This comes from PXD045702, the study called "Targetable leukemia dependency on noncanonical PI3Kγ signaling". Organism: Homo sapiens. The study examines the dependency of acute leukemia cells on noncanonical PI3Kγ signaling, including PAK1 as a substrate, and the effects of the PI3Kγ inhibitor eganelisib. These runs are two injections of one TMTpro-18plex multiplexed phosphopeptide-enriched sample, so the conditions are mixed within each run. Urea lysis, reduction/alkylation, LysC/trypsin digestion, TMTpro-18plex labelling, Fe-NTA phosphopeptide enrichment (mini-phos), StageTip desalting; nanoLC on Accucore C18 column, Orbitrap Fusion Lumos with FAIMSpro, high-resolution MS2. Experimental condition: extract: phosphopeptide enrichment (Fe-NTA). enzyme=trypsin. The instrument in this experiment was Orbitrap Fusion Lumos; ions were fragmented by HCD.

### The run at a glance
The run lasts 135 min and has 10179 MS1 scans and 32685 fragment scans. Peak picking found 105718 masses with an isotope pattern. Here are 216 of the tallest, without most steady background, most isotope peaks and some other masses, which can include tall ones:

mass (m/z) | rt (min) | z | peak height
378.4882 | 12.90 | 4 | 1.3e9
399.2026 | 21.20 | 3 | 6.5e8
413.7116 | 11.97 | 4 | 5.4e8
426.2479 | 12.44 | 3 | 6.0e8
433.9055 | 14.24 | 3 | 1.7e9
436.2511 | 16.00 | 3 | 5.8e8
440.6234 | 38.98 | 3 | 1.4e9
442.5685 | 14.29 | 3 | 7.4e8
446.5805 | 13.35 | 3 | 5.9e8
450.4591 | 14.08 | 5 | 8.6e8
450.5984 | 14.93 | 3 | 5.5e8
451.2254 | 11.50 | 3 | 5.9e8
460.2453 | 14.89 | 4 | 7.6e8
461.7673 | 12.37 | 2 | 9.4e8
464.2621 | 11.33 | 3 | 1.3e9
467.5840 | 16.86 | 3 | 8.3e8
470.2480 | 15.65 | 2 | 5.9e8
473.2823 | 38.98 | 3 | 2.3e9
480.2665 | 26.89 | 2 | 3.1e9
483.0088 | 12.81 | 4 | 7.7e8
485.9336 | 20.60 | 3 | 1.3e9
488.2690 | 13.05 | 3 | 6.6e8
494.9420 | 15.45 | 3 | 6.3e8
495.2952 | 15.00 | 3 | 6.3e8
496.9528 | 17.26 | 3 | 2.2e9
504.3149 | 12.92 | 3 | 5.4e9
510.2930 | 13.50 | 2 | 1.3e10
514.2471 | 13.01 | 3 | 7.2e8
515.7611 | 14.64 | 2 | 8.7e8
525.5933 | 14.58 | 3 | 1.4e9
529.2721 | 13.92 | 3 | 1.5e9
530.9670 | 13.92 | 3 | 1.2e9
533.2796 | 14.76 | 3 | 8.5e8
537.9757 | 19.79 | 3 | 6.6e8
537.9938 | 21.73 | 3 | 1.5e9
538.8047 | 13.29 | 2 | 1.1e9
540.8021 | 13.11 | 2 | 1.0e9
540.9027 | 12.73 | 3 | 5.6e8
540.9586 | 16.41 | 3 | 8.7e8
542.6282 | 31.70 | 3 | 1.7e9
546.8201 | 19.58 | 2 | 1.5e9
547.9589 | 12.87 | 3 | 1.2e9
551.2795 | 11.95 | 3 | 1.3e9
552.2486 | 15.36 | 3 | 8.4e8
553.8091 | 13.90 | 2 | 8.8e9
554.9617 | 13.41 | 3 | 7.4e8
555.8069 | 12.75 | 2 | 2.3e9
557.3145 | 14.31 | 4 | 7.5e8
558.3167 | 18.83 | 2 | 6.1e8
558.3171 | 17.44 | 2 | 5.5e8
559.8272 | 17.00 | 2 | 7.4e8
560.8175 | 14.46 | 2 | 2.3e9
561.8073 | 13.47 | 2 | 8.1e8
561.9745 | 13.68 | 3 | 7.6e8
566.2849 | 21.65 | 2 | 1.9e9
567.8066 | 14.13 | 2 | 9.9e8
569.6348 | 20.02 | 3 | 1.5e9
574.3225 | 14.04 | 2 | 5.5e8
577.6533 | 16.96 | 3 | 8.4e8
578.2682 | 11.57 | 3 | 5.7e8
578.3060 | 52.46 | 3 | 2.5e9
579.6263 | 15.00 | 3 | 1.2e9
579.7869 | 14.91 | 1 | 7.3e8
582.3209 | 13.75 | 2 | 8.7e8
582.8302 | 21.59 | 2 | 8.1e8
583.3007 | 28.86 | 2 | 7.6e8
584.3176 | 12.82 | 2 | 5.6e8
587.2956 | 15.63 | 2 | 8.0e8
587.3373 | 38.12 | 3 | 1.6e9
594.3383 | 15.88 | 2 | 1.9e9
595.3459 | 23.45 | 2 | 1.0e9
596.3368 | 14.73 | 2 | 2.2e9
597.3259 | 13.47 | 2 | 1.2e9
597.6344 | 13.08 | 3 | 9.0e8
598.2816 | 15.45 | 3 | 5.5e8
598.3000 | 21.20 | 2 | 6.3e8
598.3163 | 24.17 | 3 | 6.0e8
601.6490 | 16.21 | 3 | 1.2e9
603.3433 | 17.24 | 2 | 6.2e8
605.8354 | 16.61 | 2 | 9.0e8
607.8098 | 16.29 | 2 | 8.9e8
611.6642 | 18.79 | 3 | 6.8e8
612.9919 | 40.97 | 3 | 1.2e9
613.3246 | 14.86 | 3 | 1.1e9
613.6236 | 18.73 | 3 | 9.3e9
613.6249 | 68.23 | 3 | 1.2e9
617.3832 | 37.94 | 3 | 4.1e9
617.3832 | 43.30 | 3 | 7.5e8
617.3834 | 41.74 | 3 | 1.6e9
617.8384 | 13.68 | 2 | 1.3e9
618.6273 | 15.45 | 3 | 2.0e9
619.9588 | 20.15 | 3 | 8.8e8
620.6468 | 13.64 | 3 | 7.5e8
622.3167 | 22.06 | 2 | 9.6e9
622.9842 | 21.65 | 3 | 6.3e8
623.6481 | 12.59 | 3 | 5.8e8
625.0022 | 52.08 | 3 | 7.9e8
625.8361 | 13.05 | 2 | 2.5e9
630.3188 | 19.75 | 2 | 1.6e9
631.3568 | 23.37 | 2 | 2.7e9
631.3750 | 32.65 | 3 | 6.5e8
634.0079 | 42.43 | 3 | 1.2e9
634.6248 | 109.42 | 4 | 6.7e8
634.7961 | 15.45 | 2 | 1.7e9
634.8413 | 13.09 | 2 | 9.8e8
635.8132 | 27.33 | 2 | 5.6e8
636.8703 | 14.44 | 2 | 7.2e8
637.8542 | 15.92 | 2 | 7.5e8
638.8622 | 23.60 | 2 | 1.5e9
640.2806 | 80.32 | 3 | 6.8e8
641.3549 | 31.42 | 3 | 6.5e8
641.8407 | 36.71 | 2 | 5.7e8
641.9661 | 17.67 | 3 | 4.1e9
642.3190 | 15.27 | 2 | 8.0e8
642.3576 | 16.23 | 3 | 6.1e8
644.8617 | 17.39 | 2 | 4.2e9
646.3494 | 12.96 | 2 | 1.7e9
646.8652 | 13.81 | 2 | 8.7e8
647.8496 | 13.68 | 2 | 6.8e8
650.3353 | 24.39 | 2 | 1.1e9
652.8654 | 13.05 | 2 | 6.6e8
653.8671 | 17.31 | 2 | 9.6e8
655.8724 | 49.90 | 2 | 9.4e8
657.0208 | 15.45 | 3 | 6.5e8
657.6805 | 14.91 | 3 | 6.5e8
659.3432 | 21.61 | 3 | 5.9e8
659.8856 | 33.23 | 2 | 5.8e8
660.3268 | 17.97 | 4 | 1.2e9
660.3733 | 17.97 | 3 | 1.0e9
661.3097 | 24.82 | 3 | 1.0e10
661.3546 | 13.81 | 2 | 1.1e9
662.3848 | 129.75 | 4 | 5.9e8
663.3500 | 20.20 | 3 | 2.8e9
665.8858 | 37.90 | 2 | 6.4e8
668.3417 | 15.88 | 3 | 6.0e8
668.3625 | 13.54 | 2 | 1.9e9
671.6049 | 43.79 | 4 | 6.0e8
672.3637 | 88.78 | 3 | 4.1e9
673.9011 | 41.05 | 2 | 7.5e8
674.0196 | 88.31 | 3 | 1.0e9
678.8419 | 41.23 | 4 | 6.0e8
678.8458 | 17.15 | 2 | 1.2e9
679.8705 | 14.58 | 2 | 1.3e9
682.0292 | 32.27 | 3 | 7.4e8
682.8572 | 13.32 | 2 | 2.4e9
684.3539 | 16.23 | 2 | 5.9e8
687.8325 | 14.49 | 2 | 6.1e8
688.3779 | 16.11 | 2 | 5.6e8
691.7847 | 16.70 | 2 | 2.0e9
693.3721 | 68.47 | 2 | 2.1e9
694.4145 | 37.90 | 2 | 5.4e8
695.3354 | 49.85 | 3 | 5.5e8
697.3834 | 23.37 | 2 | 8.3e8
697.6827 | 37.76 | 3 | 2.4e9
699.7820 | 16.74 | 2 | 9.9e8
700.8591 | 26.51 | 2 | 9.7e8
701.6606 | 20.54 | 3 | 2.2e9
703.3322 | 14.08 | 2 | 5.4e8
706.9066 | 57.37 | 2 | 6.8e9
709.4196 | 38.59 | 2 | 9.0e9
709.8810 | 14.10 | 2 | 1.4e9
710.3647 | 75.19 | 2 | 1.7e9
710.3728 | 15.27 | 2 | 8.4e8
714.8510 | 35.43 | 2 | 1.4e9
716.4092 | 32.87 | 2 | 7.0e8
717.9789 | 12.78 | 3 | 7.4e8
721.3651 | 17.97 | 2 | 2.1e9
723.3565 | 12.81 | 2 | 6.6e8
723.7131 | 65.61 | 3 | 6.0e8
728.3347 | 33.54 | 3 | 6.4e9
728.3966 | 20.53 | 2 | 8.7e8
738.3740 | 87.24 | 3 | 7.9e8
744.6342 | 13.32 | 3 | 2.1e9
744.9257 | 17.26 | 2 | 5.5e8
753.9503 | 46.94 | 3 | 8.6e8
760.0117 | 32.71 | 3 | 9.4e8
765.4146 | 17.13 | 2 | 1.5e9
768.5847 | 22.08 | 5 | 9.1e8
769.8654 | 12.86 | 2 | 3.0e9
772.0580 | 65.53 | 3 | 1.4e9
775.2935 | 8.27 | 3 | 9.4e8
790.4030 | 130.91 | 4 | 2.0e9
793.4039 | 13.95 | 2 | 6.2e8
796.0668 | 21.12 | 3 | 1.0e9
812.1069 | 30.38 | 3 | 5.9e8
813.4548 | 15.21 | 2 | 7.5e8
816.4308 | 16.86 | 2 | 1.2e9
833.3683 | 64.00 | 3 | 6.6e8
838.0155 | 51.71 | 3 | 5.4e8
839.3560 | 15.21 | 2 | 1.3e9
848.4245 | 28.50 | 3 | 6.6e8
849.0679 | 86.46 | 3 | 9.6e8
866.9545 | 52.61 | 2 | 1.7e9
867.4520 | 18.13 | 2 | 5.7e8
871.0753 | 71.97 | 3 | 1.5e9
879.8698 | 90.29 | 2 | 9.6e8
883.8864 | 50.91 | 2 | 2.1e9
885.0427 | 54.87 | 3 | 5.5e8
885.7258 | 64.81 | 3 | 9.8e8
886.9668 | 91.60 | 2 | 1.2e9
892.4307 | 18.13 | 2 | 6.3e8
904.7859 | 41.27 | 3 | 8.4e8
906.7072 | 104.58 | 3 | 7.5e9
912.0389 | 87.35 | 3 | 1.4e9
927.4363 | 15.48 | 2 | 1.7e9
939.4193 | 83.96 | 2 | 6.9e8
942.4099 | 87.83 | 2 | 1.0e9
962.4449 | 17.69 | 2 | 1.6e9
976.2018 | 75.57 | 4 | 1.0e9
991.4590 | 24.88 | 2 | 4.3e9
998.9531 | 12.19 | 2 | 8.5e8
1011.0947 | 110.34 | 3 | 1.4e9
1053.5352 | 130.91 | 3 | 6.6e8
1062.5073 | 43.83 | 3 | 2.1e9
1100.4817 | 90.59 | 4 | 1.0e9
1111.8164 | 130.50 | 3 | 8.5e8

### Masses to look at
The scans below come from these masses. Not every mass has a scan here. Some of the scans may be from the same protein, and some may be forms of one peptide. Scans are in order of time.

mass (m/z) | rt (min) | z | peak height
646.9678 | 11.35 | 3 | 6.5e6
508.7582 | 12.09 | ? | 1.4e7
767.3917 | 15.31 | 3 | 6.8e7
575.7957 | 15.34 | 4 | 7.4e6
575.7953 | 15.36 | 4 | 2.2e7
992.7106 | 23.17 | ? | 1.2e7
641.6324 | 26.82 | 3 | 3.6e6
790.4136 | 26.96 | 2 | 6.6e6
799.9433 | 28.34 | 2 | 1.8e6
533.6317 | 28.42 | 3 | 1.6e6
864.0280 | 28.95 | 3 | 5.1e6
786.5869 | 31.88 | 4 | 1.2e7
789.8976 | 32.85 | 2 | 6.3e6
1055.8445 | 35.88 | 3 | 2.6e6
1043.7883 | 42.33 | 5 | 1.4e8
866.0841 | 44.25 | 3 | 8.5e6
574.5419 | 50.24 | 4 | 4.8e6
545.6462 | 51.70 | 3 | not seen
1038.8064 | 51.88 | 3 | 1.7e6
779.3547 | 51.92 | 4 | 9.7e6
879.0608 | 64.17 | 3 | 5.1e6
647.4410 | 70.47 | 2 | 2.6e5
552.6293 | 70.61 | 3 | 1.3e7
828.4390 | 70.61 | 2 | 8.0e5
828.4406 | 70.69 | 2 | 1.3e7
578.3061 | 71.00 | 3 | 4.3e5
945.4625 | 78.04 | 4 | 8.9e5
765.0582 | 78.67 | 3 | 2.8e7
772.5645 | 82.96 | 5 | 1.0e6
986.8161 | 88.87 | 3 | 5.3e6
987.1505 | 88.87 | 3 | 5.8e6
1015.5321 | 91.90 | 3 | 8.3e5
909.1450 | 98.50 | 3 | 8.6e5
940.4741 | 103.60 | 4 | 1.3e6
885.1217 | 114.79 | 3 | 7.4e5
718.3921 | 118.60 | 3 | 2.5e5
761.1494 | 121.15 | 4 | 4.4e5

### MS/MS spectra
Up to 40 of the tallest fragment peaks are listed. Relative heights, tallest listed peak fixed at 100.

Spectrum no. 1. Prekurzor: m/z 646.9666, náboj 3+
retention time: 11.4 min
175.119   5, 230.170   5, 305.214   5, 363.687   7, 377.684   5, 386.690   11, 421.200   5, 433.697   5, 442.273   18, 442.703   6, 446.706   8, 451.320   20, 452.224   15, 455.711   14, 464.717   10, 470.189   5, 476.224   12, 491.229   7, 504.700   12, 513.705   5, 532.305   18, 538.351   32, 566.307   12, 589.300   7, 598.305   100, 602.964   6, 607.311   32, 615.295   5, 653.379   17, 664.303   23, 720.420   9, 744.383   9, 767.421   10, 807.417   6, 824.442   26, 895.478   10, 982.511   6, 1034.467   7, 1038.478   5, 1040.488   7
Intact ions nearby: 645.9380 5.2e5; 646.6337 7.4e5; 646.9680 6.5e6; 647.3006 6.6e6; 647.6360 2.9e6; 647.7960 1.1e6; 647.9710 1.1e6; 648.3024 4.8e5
Ranked matches:
  [TMTpro]-HTS[Phospho]C[Carbamidomethyl]SSAGNDSK[TMTpro] 65%
  [TMTpro]-HT[Phospho]SC[Carbamidomethyl]SSAGNDSK[TMTpro] 25%
Source protein: Stromal interaction molecule 2 (STIM2, Q9P246)
Assignments for the first candidate: 538.35 y2 | 824.44 y5 | 451.32 y1 | 442.27 b1 | 653.38 y3 | 386.69 b4-H3PO4++ | 767.42 y4 | 895.48 y6 | 982.51 y7 | 807.42 y5-NH3 | 615.30 y9++ | 470.19 b5-H2O++ | 305.21 cleaved tag | 513.71 b6-H2O++

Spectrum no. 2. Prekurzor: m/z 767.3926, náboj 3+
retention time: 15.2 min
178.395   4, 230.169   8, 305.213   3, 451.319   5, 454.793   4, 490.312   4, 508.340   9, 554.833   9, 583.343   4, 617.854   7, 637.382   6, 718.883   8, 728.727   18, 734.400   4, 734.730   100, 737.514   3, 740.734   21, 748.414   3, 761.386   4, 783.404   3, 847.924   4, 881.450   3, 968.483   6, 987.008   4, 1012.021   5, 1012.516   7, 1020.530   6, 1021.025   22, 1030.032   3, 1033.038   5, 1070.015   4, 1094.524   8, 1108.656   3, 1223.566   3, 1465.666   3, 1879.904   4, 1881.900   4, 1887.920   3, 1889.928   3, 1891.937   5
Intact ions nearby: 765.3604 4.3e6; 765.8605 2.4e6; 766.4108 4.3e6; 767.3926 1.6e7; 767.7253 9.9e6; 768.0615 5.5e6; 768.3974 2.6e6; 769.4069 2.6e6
Ranked matches:
  [TMTpro]-K[TMTpro]GNAEGS[Phospho]SDEEGK[TMTpro] 99%
Source protein: Hepatoma-derived growth factor (HDGF, P51858)
Assignments: 734.73 parent-H3PO4+++ | 508.34 y2 | 554.83 b5++ | 1094.52 y8-H3PO4 | 718.88 b9-H3PO4++ | 617.85 b7-H3PO4++ | 637.38 y3 | 968.48 y6 | 451.32 y1 | 847.92 b11-H3PO4++ | 454.79 b3++ | 583.34 b6++ | 490.31 b4++ | 761.39 parent-H2O+++ | 305.21 cleaved tag | 783.40 b10-H3PO4++ | 881.45 y5 | 748.41 y4-H2O | 1465.67 y12-H3PO4 | 1223.57 y9-H3PO4 | 1108.66 b5 | 737.51 b1

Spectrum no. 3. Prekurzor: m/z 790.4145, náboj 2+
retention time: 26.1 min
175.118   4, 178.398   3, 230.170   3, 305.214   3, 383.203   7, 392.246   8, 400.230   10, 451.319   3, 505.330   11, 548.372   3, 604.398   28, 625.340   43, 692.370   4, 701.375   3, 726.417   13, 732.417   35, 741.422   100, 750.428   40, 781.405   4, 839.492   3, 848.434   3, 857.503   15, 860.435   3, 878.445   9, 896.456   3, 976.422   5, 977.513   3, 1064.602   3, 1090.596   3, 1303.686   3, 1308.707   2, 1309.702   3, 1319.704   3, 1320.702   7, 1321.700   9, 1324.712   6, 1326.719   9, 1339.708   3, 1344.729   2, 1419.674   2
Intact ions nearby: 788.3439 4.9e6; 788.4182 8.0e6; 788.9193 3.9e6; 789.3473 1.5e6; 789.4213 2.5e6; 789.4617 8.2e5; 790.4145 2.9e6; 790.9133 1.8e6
Ranked matches:
  [TMTpro]-SIVPSS[Phospho]PQPQR 90%
  [TMTpro]-SIVPS[Phospho]SPQPQR 5%
Source protein: Stromal interaction molecule 2 (STIM2, Q9P246)
Assignments for the first candidate: 741.42 parent-H3PO4++ | 625.34 y5 | 604.40 b3 | 857.50 b6-H3PO4 | 505.33 b2 | 400.23 y3 | 878.45 y8-H3PO4 | 392.25 b1 | 383.20 y3-NH3 | 976.42 y8 | 175.12 y1 | 781.41 parent-H2O++ | 305.21 cleaved tag | 1090.60 y10-H3PO4 | 977.51 y9-H3PO4

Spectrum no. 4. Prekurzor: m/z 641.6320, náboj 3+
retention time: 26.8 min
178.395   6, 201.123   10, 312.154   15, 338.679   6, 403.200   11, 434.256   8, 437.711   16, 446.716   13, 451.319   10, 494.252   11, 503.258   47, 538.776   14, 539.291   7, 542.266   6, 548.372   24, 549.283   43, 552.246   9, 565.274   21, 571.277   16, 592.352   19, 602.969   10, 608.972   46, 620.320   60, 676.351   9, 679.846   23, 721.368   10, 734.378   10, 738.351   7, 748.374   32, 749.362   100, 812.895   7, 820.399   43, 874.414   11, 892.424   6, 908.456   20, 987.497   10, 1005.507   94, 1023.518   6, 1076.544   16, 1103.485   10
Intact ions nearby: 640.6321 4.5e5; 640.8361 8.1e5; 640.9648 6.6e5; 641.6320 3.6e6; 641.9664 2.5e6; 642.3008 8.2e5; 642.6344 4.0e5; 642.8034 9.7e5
Ranked matches:
  [TMTpro]-EDAEAPGIRDHES[Phospho]L 99%
Source protein: Hepatoma-derived growth factor (HDGF, P51858)
Assignments: 749.36 b4 | 1005.51 y9-H3PO4 | 620.32 b3 | 503.26 y9-H3PO4++ | 608.97 parent-H3PO4+++ | 549.28 b2 | 820.40 b5 | 748.37 b11++ | 679.85 b10++ | 908.46 y8-H3PO4 | 1076.54 y10-H3PO4 | 538.78 y10-H3PO4++ | 721.37 a4 | 201.12 y2-H3PO4 | 1103.49 y9 | 676.35 int. PGIRDH | 552.25 y9++ | 434.26 b1 | 812.90 b12++ | 539.29 int. PGIRD | 738.35 y6-H3PO4

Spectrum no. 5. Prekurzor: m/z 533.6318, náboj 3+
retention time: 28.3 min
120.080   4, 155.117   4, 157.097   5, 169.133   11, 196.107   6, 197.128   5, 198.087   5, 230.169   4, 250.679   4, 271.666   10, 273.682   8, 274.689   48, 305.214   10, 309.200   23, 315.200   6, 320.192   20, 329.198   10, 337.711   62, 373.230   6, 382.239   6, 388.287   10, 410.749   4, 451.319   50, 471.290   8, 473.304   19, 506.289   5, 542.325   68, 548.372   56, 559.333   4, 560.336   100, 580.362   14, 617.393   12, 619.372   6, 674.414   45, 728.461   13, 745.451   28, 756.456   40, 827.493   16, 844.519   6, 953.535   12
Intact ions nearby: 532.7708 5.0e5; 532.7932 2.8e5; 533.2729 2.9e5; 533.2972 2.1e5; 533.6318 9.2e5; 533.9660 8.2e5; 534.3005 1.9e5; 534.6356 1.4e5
Ranked matches:
  [TMTpro]-PASPVAGS[Phospho]PK[TMTpro] 99%
Source protein: Isoform 2 of Bifunctional coenzyme A synthase (COASY, Q13057-2) (or a close relative)
Assignments: 560.34 b3 | 542.33 b3-H2O | 337.71 y4-H3PO4++ | 548.37 y2 | 451.32 y1 | 274.69 y2++ | 674.41 y4-H3PO4 | 756.46 b5 | 745.45 y5-H3PO4 | 309.20 y3-H3PO4++ | 473.30 b2 | 827.49 b6 | 728.46 a5 | 617.39 y3-H3PO4 | 953.54 b8-H3PO4 | 169.13 int. PV-CO | 305.21 cleaved tag | 471.29 y7-H3PO4++ | 373.23 y5-H3PO4++ | 844.52 y6-H3PO4 | 197.13 int. PV

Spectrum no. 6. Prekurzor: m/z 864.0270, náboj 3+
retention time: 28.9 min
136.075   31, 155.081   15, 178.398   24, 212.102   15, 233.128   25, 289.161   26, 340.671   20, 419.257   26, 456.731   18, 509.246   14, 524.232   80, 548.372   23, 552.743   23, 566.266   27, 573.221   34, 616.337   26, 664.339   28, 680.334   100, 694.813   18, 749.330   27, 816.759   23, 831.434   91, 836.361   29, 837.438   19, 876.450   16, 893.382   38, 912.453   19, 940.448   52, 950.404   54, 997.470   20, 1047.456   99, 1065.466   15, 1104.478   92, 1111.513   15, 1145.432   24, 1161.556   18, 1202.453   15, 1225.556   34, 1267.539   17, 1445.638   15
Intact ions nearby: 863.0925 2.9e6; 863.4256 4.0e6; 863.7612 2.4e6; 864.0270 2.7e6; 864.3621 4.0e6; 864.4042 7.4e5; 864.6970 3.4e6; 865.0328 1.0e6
Ranked matches:
  [TMTpro]-NM[Oxidation]GGPYGGGNYGPGGSGGS[Phospho]GGYGGR 95%
Source protein: Heterogeneous nuclear ribonucleoproteins A2/B1 (HNRNPA2B1, P22626)
Assignments: 680.33 b4 | 1047.46 y13-H3PO4 | 1104.48 y14-H3PO4 | 524.23 y13-H3PO4++ | 950.40 y12-H3PO4 | 940.45 b6 | 893.38 y11-H3PO4 | 1225.56 b10 | 573.22 y13++ | 136.08 immonium Y | 836.36 y10-H3PO4 | 749.33 y9-H3PO4 | 566.27 y6 | 289.16 y3 | 616.34 b4-CH4SO | 419.26 b1 | 1145.43 y13 | 552.74 y14-H3PO4++ | 997.47 b7 | 912.45 a6 | 1161.56 b10-CH4SO | 1267.54 y15-H3PO4 | 876.45 b6-CH4SO | 1111.51 b9 | 1445.64 b12 | 155.08 int. GP | 212.10 int. GGP | 1202.45 y14 | 509.25 y5

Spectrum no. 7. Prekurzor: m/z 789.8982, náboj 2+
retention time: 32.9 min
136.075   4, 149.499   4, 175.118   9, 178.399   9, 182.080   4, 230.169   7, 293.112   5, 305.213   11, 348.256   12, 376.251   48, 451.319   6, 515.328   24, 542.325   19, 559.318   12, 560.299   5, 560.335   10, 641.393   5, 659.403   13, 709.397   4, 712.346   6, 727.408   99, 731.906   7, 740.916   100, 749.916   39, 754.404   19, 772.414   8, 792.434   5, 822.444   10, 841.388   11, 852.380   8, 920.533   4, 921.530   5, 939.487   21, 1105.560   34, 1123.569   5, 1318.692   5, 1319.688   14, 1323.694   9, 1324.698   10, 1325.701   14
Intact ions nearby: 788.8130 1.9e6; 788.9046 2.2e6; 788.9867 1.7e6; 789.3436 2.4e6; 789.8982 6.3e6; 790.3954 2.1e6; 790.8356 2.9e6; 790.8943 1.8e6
Ranked matches:
  [TMTpro]-APS[Phospho]PDPDLVQR 99%
Source protein: Autism susceptibility gene 2 protein (AUTS2, Q8WXX7)
Assignments: 727.41 y6 | 376.25 b1 | 1105.56 y10-H3PO4 | 515.33 y4 | 939.49 y8 | 542.33 b3-H3PO4 | 754.40 b5-H3PO4 | 348.26 a1 | 305.21 cleaved tag | 175.12 y1 | 852.38 b5 | 709.40 y6-H2O

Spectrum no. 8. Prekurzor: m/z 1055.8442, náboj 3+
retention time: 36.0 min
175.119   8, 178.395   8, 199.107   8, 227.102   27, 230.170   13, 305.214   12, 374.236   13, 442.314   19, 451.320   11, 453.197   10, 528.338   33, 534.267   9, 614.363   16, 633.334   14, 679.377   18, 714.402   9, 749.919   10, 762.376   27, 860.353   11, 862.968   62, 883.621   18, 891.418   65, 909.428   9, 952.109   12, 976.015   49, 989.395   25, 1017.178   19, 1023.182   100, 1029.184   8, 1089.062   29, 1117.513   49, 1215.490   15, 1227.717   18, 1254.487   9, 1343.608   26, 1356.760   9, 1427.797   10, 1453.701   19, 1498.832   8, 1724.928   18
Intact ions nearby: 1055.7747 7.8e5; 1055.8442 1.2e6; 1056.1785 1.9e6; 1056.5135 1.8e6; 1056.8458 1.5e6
Ranked matches:
  [TMTpro]-S[Phospho]C[Carbamidomethyl]VEEPEPEPEAAEGDGDK[TMTpro]K[TMTpro] 99%
Source protein: Hepatoma-derived growth factor (HDGF, P51858)
Assignments: 1023.18 parent-H3PO4+++ | 891.42 b5-H3PO4 | 862.97 y11++ | 976.02 y13++ | 1117.51 b7-H3PO4 | 528.34 y4++ | 1089.06 y15++ | 227.10 int. EP | 762.38 b4-H3PO4 | 1343.61 b9-H3PO4 | 989.40 b5 | 442.31 y2++ | 1724.93 y11 | 883.62 y2 | 1227.72 y6 | 614.36 y6++ | 1215.49 b7 | 633.33 b3-H3PO4 | 305.21 cleaved tag | 451.32 y1 | 860.35 b4 | 1427.80 y8 | 453.20 int. EPEP | 749.92 y9++ | 534.27 b2-H3PO4 | 714.40 y8++ | 1356.76 y7 | 199.11 int. EP-CO | 1498.83 y9

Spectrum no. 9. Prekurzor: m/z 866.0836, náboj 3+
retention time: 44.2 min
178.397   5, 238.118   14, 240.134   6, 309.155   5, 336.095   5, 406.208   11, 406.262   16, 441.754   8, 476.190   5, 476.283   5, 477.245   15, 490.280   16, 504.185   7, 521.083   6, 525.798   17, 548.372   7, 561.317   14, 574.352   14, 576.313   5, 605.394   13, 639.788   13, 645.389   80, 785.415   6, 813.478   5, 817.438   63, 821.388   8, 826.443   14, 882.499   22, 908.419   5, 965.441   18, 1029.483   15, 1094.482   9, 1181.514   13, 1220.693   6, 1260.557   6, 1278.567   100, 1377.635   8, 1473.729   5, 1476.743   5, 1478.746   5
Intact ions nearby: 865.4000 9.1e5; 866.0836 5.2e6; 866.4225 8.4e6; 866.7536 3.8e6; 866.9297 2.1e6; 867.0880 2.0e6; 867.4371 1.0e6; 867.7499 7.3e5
Ranked matches:
  [TMTpro]-TPAAPAS[Phospho]PAAVPSEGSGGSTTGWR 99%
Source protein: Major centromere autoantigen B (CENPB, P07199)
Assignments: 1278.57 y13 | 645.39 b4 | 882.50 b7-H3PO4 | 965.44 y10 | 406.26 b1 | 574.35 b3 | 1181.51 y12 | 639.79 y13++ | 1094.48 y11 | 1377.64 y14 | 821.39 y8 | 504.19 int. PAS[Phospho]PA | 1260.56 y13-H2O | 240.13 int. PAA | 1220.69 b11-H3PO4 | 813.48 b6 | 336.10 int. PAS[Phospho] | 908.42 y9

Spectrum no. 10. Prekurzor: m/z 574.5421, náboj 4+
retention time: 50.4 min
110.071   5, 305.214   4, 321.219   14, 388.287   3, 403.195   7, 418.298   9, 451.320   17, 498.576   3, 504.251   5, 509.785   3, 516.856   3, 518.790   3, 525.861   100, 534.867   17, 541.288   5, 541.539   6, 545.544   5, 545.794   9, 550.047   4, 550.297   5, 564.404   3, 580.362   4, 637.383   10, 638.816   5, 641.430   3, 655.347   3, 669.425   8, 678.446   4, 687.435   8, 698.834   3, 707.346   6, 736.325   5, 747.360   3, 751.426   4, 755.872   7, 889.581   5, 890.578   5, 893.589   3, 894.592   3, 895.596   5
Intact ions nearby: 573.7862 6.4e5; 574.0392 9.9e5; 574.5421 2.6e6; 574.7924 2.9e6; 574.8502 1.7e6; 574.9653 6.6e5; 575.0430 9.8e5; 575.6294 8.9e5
Ranked matches:
  [TMTpro]-IS[Phospho]SIPHDLC[Carbamidomethyl]HNGEK[TMTpro] 50%
  [TMTpro]-ISS[Phospho]IPHDLC[Carbamidomethyl]HNGEK[TMTpro] 45%
Source protein: Stromal interaction molecule 2 (STIM2, Q9P246)
Assignments for the first candidate: 451.32 y1 | 637.38 y3 | 418.30 b1 | 687.44 b4-H3PO4 | 755.87 y10++ | 707.35 y9++ | 638.82 y8++ | 110.07 immonium H | 550.30 parent-H3PO4++++ iso1 | 504.25 y10+++ | 751.43 y4 | 550.05 parent-H3PO4++++ | 305.21 cleaved tag | 580.36 y2 | 747.36 y10-NH3++ | 698.83 y9-NH3++ | 518.79 b7-H3PO4++ | 655.35 b9-H3PO4++

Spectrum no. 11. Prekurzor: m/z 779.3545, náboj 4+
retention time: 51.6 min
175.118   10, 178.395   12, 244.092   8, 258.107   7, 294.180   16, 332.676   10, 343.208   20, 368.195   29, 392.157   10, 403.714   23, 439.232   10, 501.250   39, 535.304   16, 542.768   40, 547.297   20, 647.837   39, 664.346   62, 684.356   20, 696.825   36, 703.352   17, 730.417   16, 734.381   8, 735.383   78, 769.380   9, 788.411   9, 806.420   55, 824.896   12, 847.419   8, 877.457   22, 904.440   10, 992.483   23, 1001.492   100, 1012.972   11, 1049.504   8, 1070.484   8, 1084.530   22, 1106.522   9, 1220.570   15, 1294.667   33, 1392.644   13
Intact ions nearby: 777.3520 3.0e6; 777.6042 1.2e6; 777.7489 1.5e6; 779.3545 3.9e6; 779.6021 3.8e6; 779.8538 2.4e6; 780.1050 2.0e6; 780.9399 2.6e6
Ranked matches:
  [TMTpro]-TEEAAADGGGGMQNEPLT[Phospho]PGYHGFPAR 99%
Source protein: Isoform 6 of RNA binding protein fox-1 homolog 2 (RBFOX2, O43251-6)
Assignments: 1001.49 y9 | 735.38 b4 | 664.35 b3 | 806.42 b5 | 542.77 y10-H3PO4++ | 501.25 y9++ | 647.84 y12-H3PO4++ | 696.83 y12++ | 1294.67 y12-H3PO4 | 992.48 b7 | 1084.53 y10-H3PO4 | 877.46 b6 | 684.36 y6 | 547.30 y5 | 343.21 y3 | 535.30 b2 | 1220.57 b11 | 1392.64 y12 | 1012.97 y20-H3PO4++ | 904.44 y8 | 175.12 y1 | 392.16 int. PLT[Phospho] | 1106.52 b9 | 788.41 b5-H2O | 769.38 y14-H3PO4++ | 244.09 int. NE | 1049.50 b8 | 847.42 y7 | 1070.48 y21-H3PO4++ | 258.11 int. AAD

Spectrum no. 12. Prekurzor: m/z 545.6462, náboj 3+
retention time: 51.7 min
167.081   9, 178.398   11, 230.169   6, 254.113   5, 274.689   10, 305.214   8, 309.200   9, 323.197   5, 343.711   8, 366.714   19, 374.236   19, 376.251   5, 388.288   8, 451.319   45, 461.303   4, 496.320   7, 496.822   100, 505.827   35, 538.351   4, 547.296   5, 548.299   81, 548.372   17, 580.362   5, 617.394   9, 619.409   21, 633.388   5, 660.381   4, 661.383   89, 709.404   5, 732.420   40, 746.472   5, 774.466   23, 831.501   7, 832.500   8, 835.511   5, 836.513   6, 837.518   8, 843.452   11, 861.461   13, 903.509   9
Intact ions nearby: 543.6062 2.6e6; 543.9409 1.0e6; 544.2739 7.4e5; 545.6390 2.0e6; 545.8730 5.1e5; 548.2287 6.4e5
Ranked matches:
  [TMTpro]-AGDLLEDS[Dehydrated]PK[TMTpro] 90%
Source protein: Hepatoma-derived growth factor (HDGF, P51858)
Assignments: 661.38 b4 | 548.30 b3 | 451.32 y1 | 732.42 y4 | 774.47 b5 | 366.71 y4++ | 548.37 y2 | 861.46 y5 | 843.45 y5-H2O | 274.69 y2++ | 617.39 y3 | 167.08 int. S[Dehydrated]P | 309.20 y3++ | 903.51 b6 | 305.21 cleaved tag | 633.39 a4 | 376.25 b1 | 746.47 a5

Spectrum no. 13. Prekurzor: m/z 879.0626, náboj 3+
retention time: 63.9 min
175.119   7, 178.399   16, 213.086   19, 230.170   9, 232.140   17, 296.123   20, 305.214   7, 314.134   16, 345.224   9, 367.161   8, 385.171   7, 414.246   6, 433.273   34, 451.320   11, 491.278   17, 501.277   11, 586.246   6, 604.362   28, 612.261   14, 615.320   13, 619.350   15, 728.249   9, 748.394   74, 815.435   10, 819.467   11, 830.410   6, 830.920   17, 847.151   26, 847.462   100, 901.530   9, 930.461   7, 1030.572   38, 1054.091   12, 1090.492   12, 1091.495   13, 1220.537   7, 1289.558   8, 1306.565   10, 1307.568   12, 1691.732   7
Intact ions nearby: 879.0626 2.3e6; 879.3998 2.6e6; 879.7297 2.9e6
Ranked matches:
  [TMTpro]-QWEVPDTASEC[Carbamidomethyl]DSLNSS[Phospho]IGR 90%
  [TMTpro]-QWEVPDTASEC[Carbamidomethyl]DSLNS[Phospho]SIGR 5%
Source protein: Stromal interaction molecule 2 (STIM2, Q9P246)
Assignments for the first candidate: 847.46 b4 | 748.39 b3 | 433.27 b1 | 296.12 int. PDT-H2O | 213.09 int. PD | 232.14 y2 | 314.13 int. PDT | 619.35 b2 | 615.32 y6-H3PO4 | 1091.50 y10-H3PO4 iso1 | 1090.49 y10-H3PO4 | 1307.57 y12-H3PO4 iso1 | 819.47 a4 | 501.28 y5-H3PO4 | 815.44 y8-H3PO4 | 1306.57 y12-H3PO4 | 345.22 y3 | 930.46 y9-H3PO4 | 175.12 y1 | 305.21 cleaved tag | 385.17 int. PDTA | 414.25 y4-H3PO4

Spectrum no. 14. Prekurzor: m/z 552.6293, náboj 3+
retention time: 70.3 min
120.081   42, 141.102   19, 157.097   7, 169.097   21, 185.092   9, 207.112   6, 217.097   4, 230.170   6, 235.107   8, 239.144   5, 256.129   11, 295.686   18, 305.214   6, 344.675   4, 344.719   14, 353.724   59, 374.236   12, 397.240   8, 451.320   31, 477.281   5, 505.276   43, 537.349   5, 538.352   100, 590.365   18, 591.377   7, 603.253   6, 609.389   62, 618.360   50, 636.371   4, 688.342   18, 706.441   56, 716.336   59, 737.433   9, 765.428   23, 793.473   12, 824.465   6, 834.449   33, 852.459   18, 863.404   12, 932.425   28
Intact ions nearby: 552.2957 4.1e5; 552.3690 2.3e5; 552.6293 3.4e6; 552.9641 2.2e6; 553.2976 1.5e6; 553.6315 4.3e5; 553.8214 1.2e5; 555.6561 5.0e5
Ranked matches:
  [TMTpro]-S[Phospho]MIFSPASK[TMTpro] 99%
Source protein: Stromal interaction molecule 2 (STIM2, Q9P246)
Assignments: 538.35 y2 | 609.39 y3 | 353.72 y4++ | 716.34 b3 | 706.44 y4 | 618.36 b3-H3PO4 | 505.28 b2-H3PO4 | 120.08 immonium F | 451.32 y1 | 932.43 b5-H2O | 765.43 b4-H3PO4 | 169.10 int. PA | 141.10 int. PA-CO | 688.34 a3 | 852.46 b5-H3PO4 | 344.72 y4-H2O++ | 793.47 y5 | 863.40 b4 | 256.13 int. SPA | 185.09 int. SP | 397.24 y5++ | 235.11 int. FS | 157.10 int. SP-CO | 591.38 y3-H2O | 207.11 int. FS-CO | 305.21 cleaved tag | 603.25 b2 | 217.10 int. FS-H2O

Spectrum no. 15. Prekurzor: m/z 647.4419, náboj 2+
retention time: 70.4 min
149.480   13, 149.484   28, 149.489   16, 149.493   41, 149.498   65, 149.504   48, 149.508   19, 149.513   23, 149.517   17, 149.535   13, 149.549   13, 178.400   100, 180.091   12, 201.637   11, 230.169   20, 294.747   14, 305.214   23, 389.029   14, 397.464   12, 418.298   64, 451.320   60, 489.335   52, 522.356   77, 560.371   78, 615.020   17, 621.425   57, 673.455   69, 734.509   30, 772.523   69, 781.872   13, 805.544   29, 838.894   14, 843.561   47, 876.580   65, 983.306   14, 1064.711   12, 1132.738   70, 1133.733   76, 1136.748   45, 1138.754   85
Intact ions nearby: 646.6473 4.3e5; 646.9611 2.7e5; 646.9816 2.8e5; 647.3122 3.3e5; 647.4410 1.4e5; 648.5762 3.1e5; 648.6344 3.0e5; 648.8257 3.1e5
Ranked matches:
  [TMTpro]-LAAIVAK[TMTpro] 99%
Source protein: Large ribosomal subunit protein uL13 (RPL13A, P40429)
Assignments: 560.37 b3 | 522.36 y2 | 772.52 b5 | 673.46 b4 | 876.58 y6 | 418.30 b1 | 451.32 y1 | 621.43 y3 | 489.34 b2 | 843.56 b6 | 734.51 y4 | 805.54 y5 | 305.21 cleaved tag

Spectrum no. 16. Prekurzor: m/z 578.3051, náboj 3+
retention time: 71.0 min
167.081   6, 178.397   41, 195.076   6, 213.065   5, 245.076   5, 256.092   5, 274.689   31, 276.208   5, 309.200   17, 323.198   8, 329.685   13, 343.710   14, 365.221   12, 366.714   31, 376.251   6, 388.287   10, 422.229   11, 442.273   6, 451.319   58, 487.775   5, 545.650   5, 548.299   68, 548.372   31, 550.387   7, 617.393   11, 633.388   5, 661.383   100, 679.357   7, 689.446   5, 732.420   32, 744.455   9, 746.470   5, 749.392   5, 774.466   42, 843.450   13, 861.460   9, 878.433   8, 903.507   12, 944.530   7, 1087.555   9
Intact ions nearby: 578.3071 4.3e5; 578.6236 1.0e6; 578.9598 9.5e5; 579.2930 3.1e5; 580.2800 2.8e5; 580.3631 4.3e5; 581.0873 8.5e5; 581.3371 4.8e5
Against scan 12, the neutral mass is about 97.98 Da heavier. The peaks in common include scan 12's b1, b3, b4, b5, b6, y1, y2 and y2++.
Ranked matches:
  [TMTpro]-AGDLLEDS[Phospho]PK[TMTpro] 99%
Source protein: Hepatoma-derived growth factor (HDGF, P51858)
Assignments: 661.38 b4 | 548.30 b3 | 451.32 y1 | 774.47 b5 | 732.42 y4-H3PO4 | 274.69 y2++ | 548.37 y2 | 366.71 y4-H3PO4++ | 309.20 y3-H3PO4++ | 903.51 b6 | 617.39 y3-H3PO4 | 1087.56 b8-H3PO4 | 861.46 y5-H3PO4 | 376.25 b1 | 545.65 parent-H3PO4+++ | 746.47 a5 | 245.08 int. ED | 633.39 a4 | 487.78 y6-H3PO4++

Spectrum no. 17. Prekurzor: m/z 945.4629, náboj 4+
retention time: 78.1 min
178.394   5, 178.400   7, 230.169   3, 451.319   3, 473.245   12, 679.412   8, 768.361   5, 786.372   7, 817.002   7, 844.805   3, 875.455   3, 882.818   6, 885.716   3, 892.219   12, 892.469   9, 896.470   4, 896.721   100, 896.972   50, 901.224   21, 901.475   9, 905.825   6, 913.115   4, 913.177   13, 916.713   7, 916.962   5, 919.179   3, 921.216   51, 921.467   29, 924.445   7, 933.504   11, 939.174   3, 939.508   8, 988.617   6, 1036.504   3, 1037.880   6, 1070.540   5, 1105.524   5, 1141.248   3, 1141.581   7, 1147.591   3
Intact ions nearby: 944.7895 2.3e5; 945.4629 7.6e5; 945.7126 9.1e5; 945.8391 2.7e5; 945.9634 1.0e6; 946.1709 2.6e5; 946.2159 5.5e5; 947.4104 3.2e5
Ranked matches:
  [TMTpro]-EAAT[Phospho]LEVERPLPMEVEK[TMTpro]NST[Phospho]PSEPGSGR 30%
  [TMTpro]-EAAT[Phospho]LEVERPLPMEVEK[TMTpro]NS[Phospho]TPSEPGSGR 15%
  [TMTpro]-EAATLEVERPLPMEVEK[TMTpro]NS[Phospho]T[Phospho]PSEPGSGR 10%
  anything else 45%
Source protein: Hepatoma-derived growth factor (HDGF, P51858), if the peptide is right
Assignments for the first candidate: 473.25 y5 | 786.37 y8 | 768.36 y8-H2O

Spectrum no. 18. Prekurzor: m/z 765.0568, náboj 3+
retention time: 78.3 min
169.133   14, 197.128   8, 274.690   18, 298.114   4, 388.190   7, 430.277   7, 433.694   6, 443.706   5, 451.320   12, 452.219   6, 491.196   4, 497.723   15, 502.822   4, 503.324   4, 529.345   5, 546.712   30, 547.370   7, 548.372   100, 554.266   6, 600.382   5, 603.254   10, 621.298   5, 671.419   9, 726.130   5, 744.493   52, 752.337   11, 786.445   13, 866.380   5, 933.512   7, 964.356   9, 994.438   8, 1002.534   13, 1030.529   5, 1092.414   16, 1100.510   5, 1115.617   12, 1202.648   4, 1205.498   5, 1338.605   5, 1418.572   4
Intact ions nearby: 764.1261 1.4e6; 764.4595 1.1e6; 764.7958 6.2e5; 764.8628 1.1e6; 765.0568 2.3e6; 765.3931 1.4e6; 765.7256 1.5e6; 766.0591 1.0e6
Ranked matches:
  [TMTpro]-SC[Carbamidomethyl]S[Phospho]MNQLSSGIPVPK[TMTpro] 50%
  [TMTpro]-S[Phospho]C[Carbamidomethyl]SMNQLSSGIPVPK[TMTpro] 45%
Source protein: Stromal interaction molecule 2 (STIM2, Q9P246)
Assignments for the first candidate: 548.37 y2 | 744.49 y4 | 274.69 y2++ | 1092.41 b6 | 169.13 int. PV-CO | 451.32 y1 | 752.34 b4-H3PO4 | 964.36 b5 | 197.13 int. PV | 994.44 b6-H3PO4 | 1205.50 b7 | 866.38 b5-H3PO4 | 1338.61 b10-H3PO4 | 621.30 b3-H3PO4 | 1418.57 b10-H2O

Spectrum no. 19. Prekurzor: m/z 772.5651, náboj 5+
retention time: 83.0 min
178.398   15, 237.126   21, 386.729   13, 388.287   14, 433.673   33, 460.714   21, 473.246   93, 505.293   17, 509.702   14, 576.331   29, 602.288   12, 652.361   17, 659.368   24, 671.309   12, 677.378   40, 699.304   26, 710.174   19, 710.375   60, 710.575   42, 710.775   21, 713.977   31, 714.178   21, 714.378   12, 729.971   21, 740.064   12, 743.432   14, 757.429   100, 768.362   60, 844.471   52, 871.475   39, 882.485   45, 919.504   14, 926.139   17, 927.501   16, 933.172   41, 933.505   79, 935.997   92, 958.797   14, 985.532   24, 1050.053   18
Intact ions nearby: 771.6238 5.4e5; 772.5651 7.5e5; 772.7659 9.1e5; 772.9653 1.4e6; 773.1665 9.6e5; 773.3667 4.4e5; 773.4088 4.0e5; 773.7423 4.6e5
Ranked matches:
  [TMTpro]-EAATLEVERPLPMEVEK[TMTpro]NS[Phospho]T[Phospho]PS[Phospho]EPGSGR 95%
Source protein: Hepatoma-derived growth factor (HDGF, P51858)
Assignments: 757.43 b11++ | 473.25 y5 | 936.00 b14++ | 768.36 y8-H3PO4 | 844.47 b17+++ | 882.49 b18+++ | 677.38 b4 | 871.48 b13++ | 433.67 y8++ | 576.33 b3 | 659.37 b4-H2O | 985.53 b15++ | 237.13 y5++ | 1050.05 b16++ | 652.36 b9++ | 505.29 b2 | 919.50 b6 | 671.31 y7-H3PO4 | 602.29 y6

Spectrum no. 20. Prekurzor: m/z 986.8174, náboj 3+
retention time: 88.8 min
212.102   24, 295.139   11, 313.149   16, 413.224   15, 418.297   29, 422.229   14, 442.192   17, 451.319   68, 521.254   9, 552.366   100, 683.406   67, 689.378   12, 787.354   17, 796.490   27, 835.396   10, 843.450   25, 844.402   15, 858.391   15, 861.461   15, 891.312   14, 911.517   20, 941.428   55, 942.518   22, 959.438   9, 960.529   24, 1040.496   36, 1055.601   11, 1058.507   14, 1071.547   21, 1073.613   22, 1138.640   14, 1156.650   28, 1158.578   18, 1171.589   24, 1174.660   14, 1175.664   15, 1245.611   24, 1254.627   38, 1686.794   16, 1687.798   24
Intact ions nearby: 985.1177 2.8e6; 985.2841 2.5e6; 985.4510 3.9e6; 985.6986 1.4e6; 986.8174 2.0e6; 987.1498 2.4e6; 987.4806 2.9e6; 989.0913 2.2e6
Ranked matches:
  [TMTpro]-LS[Phospho]SDATVLTPNTESSC[Carbamidomethyl]DLMTK[TMTpro] 50%
  [TMTpro]-LSS[Phospho]DATVLTPNTESSC[Carbamidomethyl]DLMTK[TMTpro] 45%
Source protein: AP-1 complex-associated regulatory protein (AP1AR, Q63HQ0)
Assignments for the first candidate: 552.37 y2 | 451.32 y1 | 683.41 y3 | 941.43 b6-H2O | 1254.63 b9-H2O | 1040.50 b7-H2O | 418.30 b1 | 796.49 y4 | 1171.59 b8 | 1687.80 y12 iso1 | 1245.61 y8 | 212.10 int. PN | 960.53 b7-H3PO4 | 1073.61 b8-H3PO4 | 1071.55 y6 | 911.52 y5 | 1158.58 y7 | 442.19 int. PNTE | 787.35 b4 | 313.15 int. TPN | 1686.79 y12 | 861.46 b6-H3PO4 | 858.39 b5 | 1175.66 b9-H3PO4 iso1 | 1058.51 b7 | 1174.66 b9-H3PO4 | 689.38 b4-H3PO4 | 295.14 int. TPN-H2O | 959.44 b6

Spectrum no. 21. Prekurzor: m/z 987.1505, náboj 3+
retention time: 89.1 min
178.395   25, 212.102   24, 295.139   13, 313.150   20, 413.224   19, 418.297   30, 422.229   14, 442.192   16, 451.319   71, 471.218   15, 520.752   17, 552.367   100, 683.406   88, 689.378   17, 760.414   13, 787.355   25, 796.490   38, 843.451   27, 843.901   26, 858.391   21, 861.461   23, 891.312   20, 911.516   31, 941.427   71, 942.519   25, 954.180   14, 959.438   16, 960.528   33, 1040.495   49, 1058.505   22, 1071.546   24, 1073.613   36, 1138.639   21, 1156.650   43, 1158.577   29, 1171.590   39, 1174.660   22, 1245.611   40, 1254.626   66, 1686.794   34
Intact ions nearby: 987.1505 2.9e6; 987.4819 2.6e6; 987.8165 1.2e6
Ranked matches:
  [TMTpro]-LS[Phospho]SDATVLTPNTESSC[Carbamidomethyl]DLMTK[TMTpro] isolated at M+1 50%
  [TMTpro]-LSS[Phospho]DATVLTPNTESSC[Carbamidomethyl]DLMTK[TMTpro] isolated at M+1 45%
Source protein: AP-1 complex-associated regulatory protein (AP1AR, Q63HQ0)
Assignments for the first candidate: 552.37 y2 | 683.41 y3 | 451.32 y1 | 941.43 b6-H2O | 1254.63 b9-H2O | 1040.50 b7-H2O | 1245.61 y8 | 1171.59 b8 | 796.49 y4 | 1073.61 b8-H3PO4 | 1686.79 y12 | 960.53 b7-H3PO4 | 911.52 y5 | 418.30 b1 | 1158.58 y7 | 843.90 y12++ | 787.36 b4 | 1071.55 y6 | 212.10 int. PN | 861.46 b6-H3PO4 | 1058.51 b7 | 1174.66 b9-H3PO4 | 858.39 b5 | 313.15 int. TPN | 689.38 b4-H3PO4 | 442.19 int. PNTE | 959.44 b6 | 760.41 b5-H3PO4 | 295.14 int. TPN-H2O

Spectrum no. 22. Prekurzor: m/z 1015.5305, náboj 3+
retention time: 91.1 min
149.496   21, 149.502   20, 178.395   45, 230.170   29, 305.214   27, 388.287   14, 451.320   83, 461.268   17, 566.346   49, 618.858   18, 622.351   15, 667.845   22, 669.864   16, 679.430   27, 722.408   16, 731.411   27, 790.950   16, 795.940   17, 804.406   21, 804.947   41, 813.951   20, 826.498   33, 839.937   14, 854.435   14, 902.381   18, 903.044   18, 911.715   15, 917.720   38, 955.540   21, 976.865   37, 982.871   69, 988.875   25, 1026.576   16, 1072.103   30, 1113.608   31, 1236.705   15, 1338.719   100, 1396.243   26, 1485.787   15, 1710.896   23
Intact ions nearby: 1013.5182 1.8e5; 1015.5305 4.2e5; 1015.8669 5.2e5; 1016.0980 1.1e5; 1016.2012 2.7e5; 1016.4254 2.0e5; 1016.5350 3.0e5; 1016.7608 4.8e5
Ranked matches:
  [TMTpro]-S[Phospho]SLDDK[TMTpro]PQFPGASAEFIDK[TMTpro] 60%
  [TMTpro]-SS[Phospho]LDDK[TMTpro]PQFPGASAEFIDK[TMTpro] 35%
Source protein: 2-oxoisovalerate dehydrogenase subunit alpha, mitochondrial (BCKDHA, P12694)
Assignments for the first candidate: 1338.72 y10 | 451.32 y1 | 982.87 parent-H3PO4+++ | 566.35 y2 | 804.95 b9-H3PO4++ | 826.50 y4 | 1113.61 y7 | 1072.10 y14++ | 731.41 b8-H3PO4++ | 305.21 cleaved tag | 679.43 y3 | 1710.90 y13 | 667.85 b6++ | 955.54 y5 | 804.41 b5-H3PO4 | 618.86 b6-H3PO4++ | 902.38 b5 | 461.27 b2-H3PO4 | 669.86 y10++ | 1026.58 y6 | 1236.71 b6-H3PO4 | 1485.79 y11

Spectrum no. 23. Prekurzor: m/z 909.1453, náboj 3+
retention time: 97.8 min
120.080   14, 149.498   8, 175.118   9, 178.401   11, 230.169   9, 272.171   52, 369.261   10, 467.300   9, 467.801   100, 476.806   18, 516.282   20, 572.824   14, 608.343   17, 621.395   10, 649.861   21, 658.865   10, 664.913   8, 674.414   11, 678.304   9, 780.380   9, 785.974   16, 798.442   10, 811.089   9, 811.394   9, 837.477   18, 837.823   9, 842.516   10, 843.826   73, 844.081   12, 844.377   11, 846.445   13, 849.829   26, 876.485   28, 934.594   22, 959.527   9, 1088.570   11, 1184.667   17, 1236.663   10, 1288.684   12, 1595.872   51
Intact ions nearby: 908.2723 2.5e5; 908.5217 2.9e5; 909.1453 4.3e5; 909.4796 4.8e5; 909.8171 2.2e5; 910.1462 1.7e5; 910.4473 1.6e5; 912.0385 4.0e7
Ranked matches:
  [TMTpro]-K[TMTpro]QS[Phospho]PPLSLEIYQTLS[Phospho]PR 95%
  [TMTpro]-K[TMTpro]QS[Phospho]PPLSLEIYQT[Phospho]LSPR 5%
Source protein: Stromal interaction molecule 2 (STIM2, Q9P246)
Assignments for the first candidate: 467.80 b3-H3PO4++ | 272.17 y2 | 1595.87 y14-H3PO4 | 876.49 parent-H3PO4+++ | 934.59 b3-H3PO4 | 785.97 b9-H3PO4++ | 846.45 y7-H3PO4 | 1288.68 y11-H3PO4 | 1088.57 y9-H3PO4 | 621.40 b6-H3PO4++ | 842.52 b10-H3PO4++ | 798.44 y14-H3PO4++ | 369.26 b1++ | 959.53 y8-H3PO4 | 175.12 y1 | 664.91 b7-H3PO4++

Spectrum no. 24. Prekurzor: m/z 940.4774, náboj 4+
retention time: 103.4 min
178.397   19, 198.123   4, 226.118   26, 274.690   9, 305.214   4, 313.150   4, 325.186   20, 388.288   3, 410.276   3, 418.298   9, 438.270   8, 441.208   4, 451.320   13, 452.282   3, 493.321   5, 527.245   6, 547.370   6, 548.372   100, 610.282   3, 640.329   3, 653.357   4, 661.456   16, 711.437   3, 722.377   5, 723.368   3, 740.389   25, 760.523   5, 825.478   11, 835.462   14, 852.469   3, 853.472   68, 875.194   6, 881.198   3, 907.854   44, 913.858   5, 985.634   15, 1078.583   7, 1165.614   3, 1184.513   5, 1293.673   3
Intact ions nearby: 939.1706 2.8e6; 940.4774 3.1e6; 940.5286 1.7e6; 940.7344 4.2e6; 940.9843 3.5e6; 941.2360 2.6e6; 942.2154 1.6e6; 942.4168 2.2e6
Ranked matches:
  [TMTpro]-FSNSIPQSQTGNSETAT[Phospho]PTNVDLPQVIPK[TMTpro] 45%
  [TMTpro]-FSNSIPQSQTGNS[Phospho]ETATPTNVDLPQVIPK[TMTpro] 20%
  [TMTpro]-FSNSIPQSQT[Phospho]GNSETATPTNVDLPQVIPK[TMTpro] 10%
  [TMTpro]-FSNSIPQSQTGNSET[Phospho]ATPTNVDLPQVIPK[TMTpro] 10%
  anything else 15%
Source protein: 28S rRNA (cytosine(4447)-C(5))-methyltransferase (NOP2, P46087), if the peptide is right
Assignments for the first candidate: 548.37 y2 | 853.47 b5 | 226.12 int. PQ | 740.39 b4 | 325.19 int. PQV | 661.46 y3 | 985.63 y6 | 835.46 b5-H2O | 451.32 y1 | 825.48 a5 | 274.69 y2++ | 438.27 int. LPQV | 1078.58 b7 | 527.25 int. PTNVD | 493.32 y6++ | 760.52 y4 | 722.38 b4-H2O | 313.15 int. PQS | 441.21 int. PQSQ | 198.12 int. PQ-CO | 305.21 cleaved tag | 653.36 b3 | 452.28 b1 | 640.33 int. PTNVDL | 723.37 b4-NH3 | 1293.67 b9 | 1165.61 b8

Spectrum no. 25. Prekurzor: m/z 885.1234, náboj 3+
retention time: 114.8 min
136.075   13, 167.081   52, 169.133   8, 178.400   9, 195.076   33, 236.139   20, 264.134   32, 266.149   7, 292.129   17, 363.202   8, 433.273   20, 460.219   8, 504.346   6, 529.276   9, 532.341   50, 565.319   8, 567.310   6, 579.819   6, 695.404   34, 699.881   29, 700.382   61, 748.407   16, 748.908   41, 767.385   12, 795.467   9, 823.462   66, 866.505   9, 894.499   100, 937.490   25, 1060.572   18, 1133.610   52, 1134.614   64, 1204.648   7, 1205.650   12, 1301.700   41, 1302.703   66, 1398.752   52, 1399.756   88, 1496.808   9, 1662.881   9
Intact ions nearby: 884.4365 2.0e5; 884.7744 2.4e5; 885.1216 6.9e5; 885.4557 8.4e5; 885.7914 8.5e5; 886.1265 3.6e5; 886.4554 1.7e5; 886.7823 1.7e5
Ranked matches:
  [TMTpro]-GAVYQAPS[Phospho]PPPAPVGLGSMAVFR 99%
Source protein: Isoform 2 of Bifunctional coenzyme A synthase (COASY, Q13057-2)
Assignments: 894.50 b6 | 1399.76 y14 iso1 | 823.46 b5 | 1134.61 y11 iso1 | 1133.61 y11 | 1398.75 y14 | 532.34 b3 | 1301.70 y13 | 695.40 b4 | 264.13 int. YQ-CO | 699.88 y14++ | 937.49 y9 | 433.27 b2 | 1060.57 b8-H3PO4 | 292.13 int. YQ | 748.41 y15++ | 136.08 immonium Y | 767.39 y7 | 795.47 a5 | 866.51 a6 | 363.20 int. PPPA | 460.22 int. YQAP | 1204.65 y12 | 266.15 int. PPA | 567.31 y11++ | 504.35 a3

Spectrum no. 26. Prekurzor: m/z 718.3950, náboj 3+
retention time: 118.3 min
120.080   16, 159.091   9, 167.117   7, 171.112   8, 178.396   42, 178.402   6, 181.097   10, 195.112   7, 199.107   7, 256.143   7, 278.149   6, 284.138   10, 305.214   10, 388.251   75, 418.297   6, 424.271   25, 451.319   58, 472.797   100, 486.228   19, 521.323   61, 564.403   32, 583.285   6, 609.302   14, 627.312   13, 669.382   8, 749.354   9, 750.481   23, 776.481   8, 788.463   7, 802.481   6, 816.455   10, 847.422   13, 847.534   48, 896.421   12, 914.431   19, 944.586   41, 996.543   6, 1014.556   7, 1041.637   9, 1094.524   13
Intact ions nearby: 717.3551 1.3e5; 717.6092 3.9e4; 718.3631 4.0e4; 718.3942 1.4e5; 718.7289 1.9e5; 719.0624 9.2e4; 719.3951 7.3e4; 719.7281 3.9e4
Ranked matches:
  [TMTpro]-T[Phospho]PPSFPTPPPWLK[TMTpro] 99%
Source protein: Autism susceptibility gene 2 protein (AUTS2, Q8WXX7)
Assignments: 472.80 y5++ | 521.32 y6++ | 451.32 y1 | 847.53 y4 | 944.59 y5 | 564.40 y2 | 424.27 y4++ | 750.48 y3 | 914.43 b5 | 486.23 b1 | 120.08 immonium F | 627.31 int. PPSFPT | 1094.52 b7-H2O | 896.42 b5-H2O | 284.14 int. PW | 816.46 b5-H3PO4 | 305.21 cleaved tag | 181.10 int. PT-H2O | 159.09 immonium W | 749.35 b4-H2O | 1041.64 y6 | 669.38 b4-H3PO4 | 171.11 int. PT-CO | 199.11 int. PT | 167.12 int. PP-CO | 256.14 int. PW-CO | 1014.56 b7-H3PO4 | 195.11 int. PP | 583.29 b2

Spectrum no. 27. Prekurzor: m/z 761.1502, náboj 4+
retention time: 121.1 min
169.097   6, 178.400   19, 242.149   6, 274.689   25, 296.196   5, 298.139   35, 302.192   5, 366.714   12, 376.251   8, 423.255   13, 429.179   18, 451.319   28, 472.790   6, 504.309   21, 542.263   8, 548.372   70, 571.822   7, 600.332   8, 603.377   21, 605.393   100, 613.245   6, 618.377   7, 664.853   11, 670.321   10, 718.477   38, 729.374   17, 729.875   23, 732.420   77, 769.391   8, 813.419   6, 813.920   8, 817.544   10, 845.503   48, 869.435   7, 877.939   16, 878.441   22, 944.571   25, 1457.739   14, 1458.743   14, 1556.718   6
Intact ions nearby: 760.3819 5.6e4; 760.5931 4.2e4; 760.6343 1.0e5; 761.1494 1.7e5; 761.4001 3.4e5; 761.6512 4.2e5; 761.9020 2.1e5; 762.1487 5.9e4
Ranked matches:
  [TMTpro]-AQVEIVT[Phospho]DGEEPAEMIQVLGPK[TMTpro] 99%
Source protein: Macrophage-capping protein (CAPG, P40121)
Assignments: 605.39 y3 | 732.42 b4 | 548.37 y2 | 845.50 b5 | 718.48 y4 | 298.14 int. EPA | 451.32 y1 | 274.69 y2++ | 944.57 b6 | 603.38 b3 | 504.31 b2 | 429.18 int. PAEM | 1458.74 b11-H3PO4 iso1 | 1457.74 b11-H3PO4 | 670.32 int. PAEMIQ | 817.54 y5 | 542.26 int. PAEMI | 376.25 b1 | 242.15 int. IQ | 169.10 int. PA

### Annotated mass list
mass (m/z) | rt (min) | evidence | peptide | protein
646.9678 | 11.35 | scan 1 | [TMTpro]-HTS[Phospho]C[Carbamidomethyl]SSAGNDSK[TMTpro] (site uncertain) | STIM2
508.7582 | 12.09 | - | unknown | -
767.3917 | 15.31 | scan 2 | [TMTpro]-K[TMTpro]GNAEGS[Phospho]SDEEGK[TMTpro] | HDGF
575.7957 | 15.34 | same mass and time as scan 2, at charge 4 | [TMTpro]-K[TMTpro]GNAEGS[Phospho]SDEEGK[TMTpro] | HDGF
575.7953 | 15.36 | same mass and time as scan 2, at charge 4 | [TMTpro]-K[TMTpro]GNAEGS[Phospho]SDEEGK[TMTpro] | HDGF
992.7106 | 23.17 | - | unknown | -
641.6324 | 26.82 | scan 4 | [TMTpro]-EDAEAPGIRDHES[Phospho]L | HDGF
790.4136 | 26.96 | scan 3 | [TMTpro]-SIVPSS[Phospho]PQPQR (site uncertain) | STIM2
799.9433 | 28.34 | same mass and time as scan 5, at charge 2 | [TMTpro]-PASPVAGS[Phospho]PK[TMTpro] | COASY (or a close relative)
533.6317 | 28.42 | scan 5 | [TMTpro]-PASPVAGS[Phospho]PK[TMTpro] | COASY (or a close relative)
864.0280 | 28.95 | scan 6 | [TMTpro]-NM[Oxidation]GGPYGGGNYGPGGSGGS[Phospho]GGYGGR | HNRNPA2B1
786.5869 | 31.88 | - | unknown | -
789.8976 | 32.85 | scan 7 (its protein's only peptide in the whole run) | [TMTpro]-APS[Phospho]PDPDLVQR | AUTS2 (rests on one peptide)
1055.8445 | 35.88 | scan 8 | [TMTpro]-S[Phospho]C[Carbamidomethyl]VEEPEPEPEAAEGDGDK[TMTpro]K[TMTpro] | HDGF
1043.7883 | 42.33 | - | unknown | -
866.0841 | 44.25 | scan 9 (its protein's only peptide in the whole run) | [TMTpro]-TPAAPAS[Phospho]PAAVPSEGSGGSTTGWR | CENPB (rests on one peptide)
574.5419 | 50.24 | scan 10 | [TMTpro]-IS[Phospho]SIPHDLC[Carbamidomethyl]HNGEK[TMTpro] (site uncertain) | STIM2
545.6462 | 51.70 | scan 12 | [TMTpro]-AGDLLEDS[Dehydrated]PK[TMTpro] | HDGF
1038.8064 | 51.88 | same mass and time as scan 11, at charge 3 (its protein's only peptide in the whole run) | [TMTpro]-TEEAAADGGGGMQNEPLT[Phospho]PGYHGFPAR | RBFOX2 (rests on one peptide)
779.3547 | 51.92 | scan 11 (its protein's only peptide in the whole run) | [TMTpro]-TEEAAADGGGGMQNEPLT[Phospho]PGYHGFPAR | RBFOX2 (rests on one peptide)
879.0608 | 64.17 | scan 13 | [TMTpro]-QWEVPDTASEC[Carbamidomethyl]DSLNSS[Phospho]IGR (site uncertain) | STIM2
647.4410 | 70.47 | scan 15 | [TMTpro]-LAAIVAK[TMTpro] | RPL13A
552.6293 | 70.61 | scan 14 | [TMTpro]-S[Phospho]MIFSPASK[TMTpro] | STIM2
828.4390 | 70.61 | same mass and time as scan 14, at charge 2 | [TMTpro]-S[Phospho]MIFSPASK[TMTpro] | STIM2
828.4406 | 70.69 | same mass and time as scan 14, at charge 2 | [TMTpro]-S[Phospho]MIFSPASK[TMTpro] | STIM2
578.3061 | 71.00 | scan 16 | [TMTpro]-AGDLLEDS[Phospho]PK[TMTpro] | HDGF
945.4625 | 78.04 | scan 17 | [TMTpro]-EAAT[Phospho]LEVERPLPMEVEK[TMTpro]NST[Phospho]PSEPGSGR (only a guess) | HDGF, if the peptide is right
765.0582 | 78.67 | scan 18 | [TMTpro]-SC[Carbamidomethyl]S[Phospho]MNQLSSGIPVPK[TMTpro] (site uncertain) | STIM2
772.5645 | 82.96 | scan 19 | [TMTpro]-EAATLEVERPLPMEVEK[TMTpro]NS[Phospho]T[Phospho]PS[Phospho]EPGSGR | HDGF
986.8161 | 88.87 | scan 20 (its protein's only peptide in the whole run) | [TMTpro]-LS[Phospho]SDATVLTPNTESSC[Carbamidomethyl]DLMTK[TMTpro] (site uncertain) | AP1AR (rests on one peptide)
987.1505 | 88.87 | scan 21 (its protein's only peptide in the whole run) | [TMTpro]-LS[Phospho]SDATVLTPNTESSC[Carbamidomethyl]DLMTK[TMTpro] isolated at M+1 (site uncertain) | AP1AR (rests on one peptide)
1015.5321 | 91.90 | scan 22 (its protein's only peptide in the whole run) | [TMTpro]-S[Phospho]SLDDK[TMTpro]PQFPGASAEFIDK[TMTpro] (site uncertain) | BCKDHA (rests on one peptide)
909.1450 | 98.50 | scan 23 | [TMTpro]-K[TMTpro]QS[Phospho]PPLSLEIYQTLS[Phospho]PR (site uncertain) | STIM2
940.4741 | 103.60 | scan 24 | [TMTpro]-FSNSIPQSQTGNSETAT[Phospho]PTNVDLPQVIPK[TMTpro] (only a guess) | NOP2, if the peptide is right
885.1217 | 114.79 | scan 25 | [TMTpro]-GAVYQAPS[Phospho]PPPAPVGLGSMAVFR | COASY
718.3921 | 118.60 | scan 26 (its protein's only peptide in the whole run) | [TMTpro]-T[Phospho]PPSFPTPPPWLK[TMTpro] | AUTS2 (rests on one peptide)
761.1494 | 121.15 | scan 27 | [TMTpro]-AQVEIVT[Phospho]DGEEPAEMIQVLGPK[TMTpro] | CAPG

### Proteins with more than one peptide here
- Scans 1, 3, 10, 13, 14, 18 and 23: 7 peptides of Stromal interaction molecule 2 (STIM2, Q9P246). These scans cover residues 518-528, 587-623, 661-669, 678-692, 695-706 and 717-730 of its 746 residues.
- Scans 2, 4, 8, 12, 16 and 19: 5 peptides of Hepatoma-derived growth factor (HDGF, P51858). These scans cover residues 107-138, 158-167, 181-208 and 227-240 of its 240 residues. Scan 17 may belong here too.
- Scans 5 and 25: 2 peptides of Isoform 2 of Bifunctional coenzyme A synthase (COASY, Q13057-2). These scans cover residues 12-34 and 205-214 of its 593 residues. 1 of the peptides could also come from a close relative.
- Scans 7 and 26: 2 peptides of Autism susceptibility gene 2 protein (AUTS2, Q8WXX7). These scans cover residues 317-327 and 799-811 of its 1259 residues.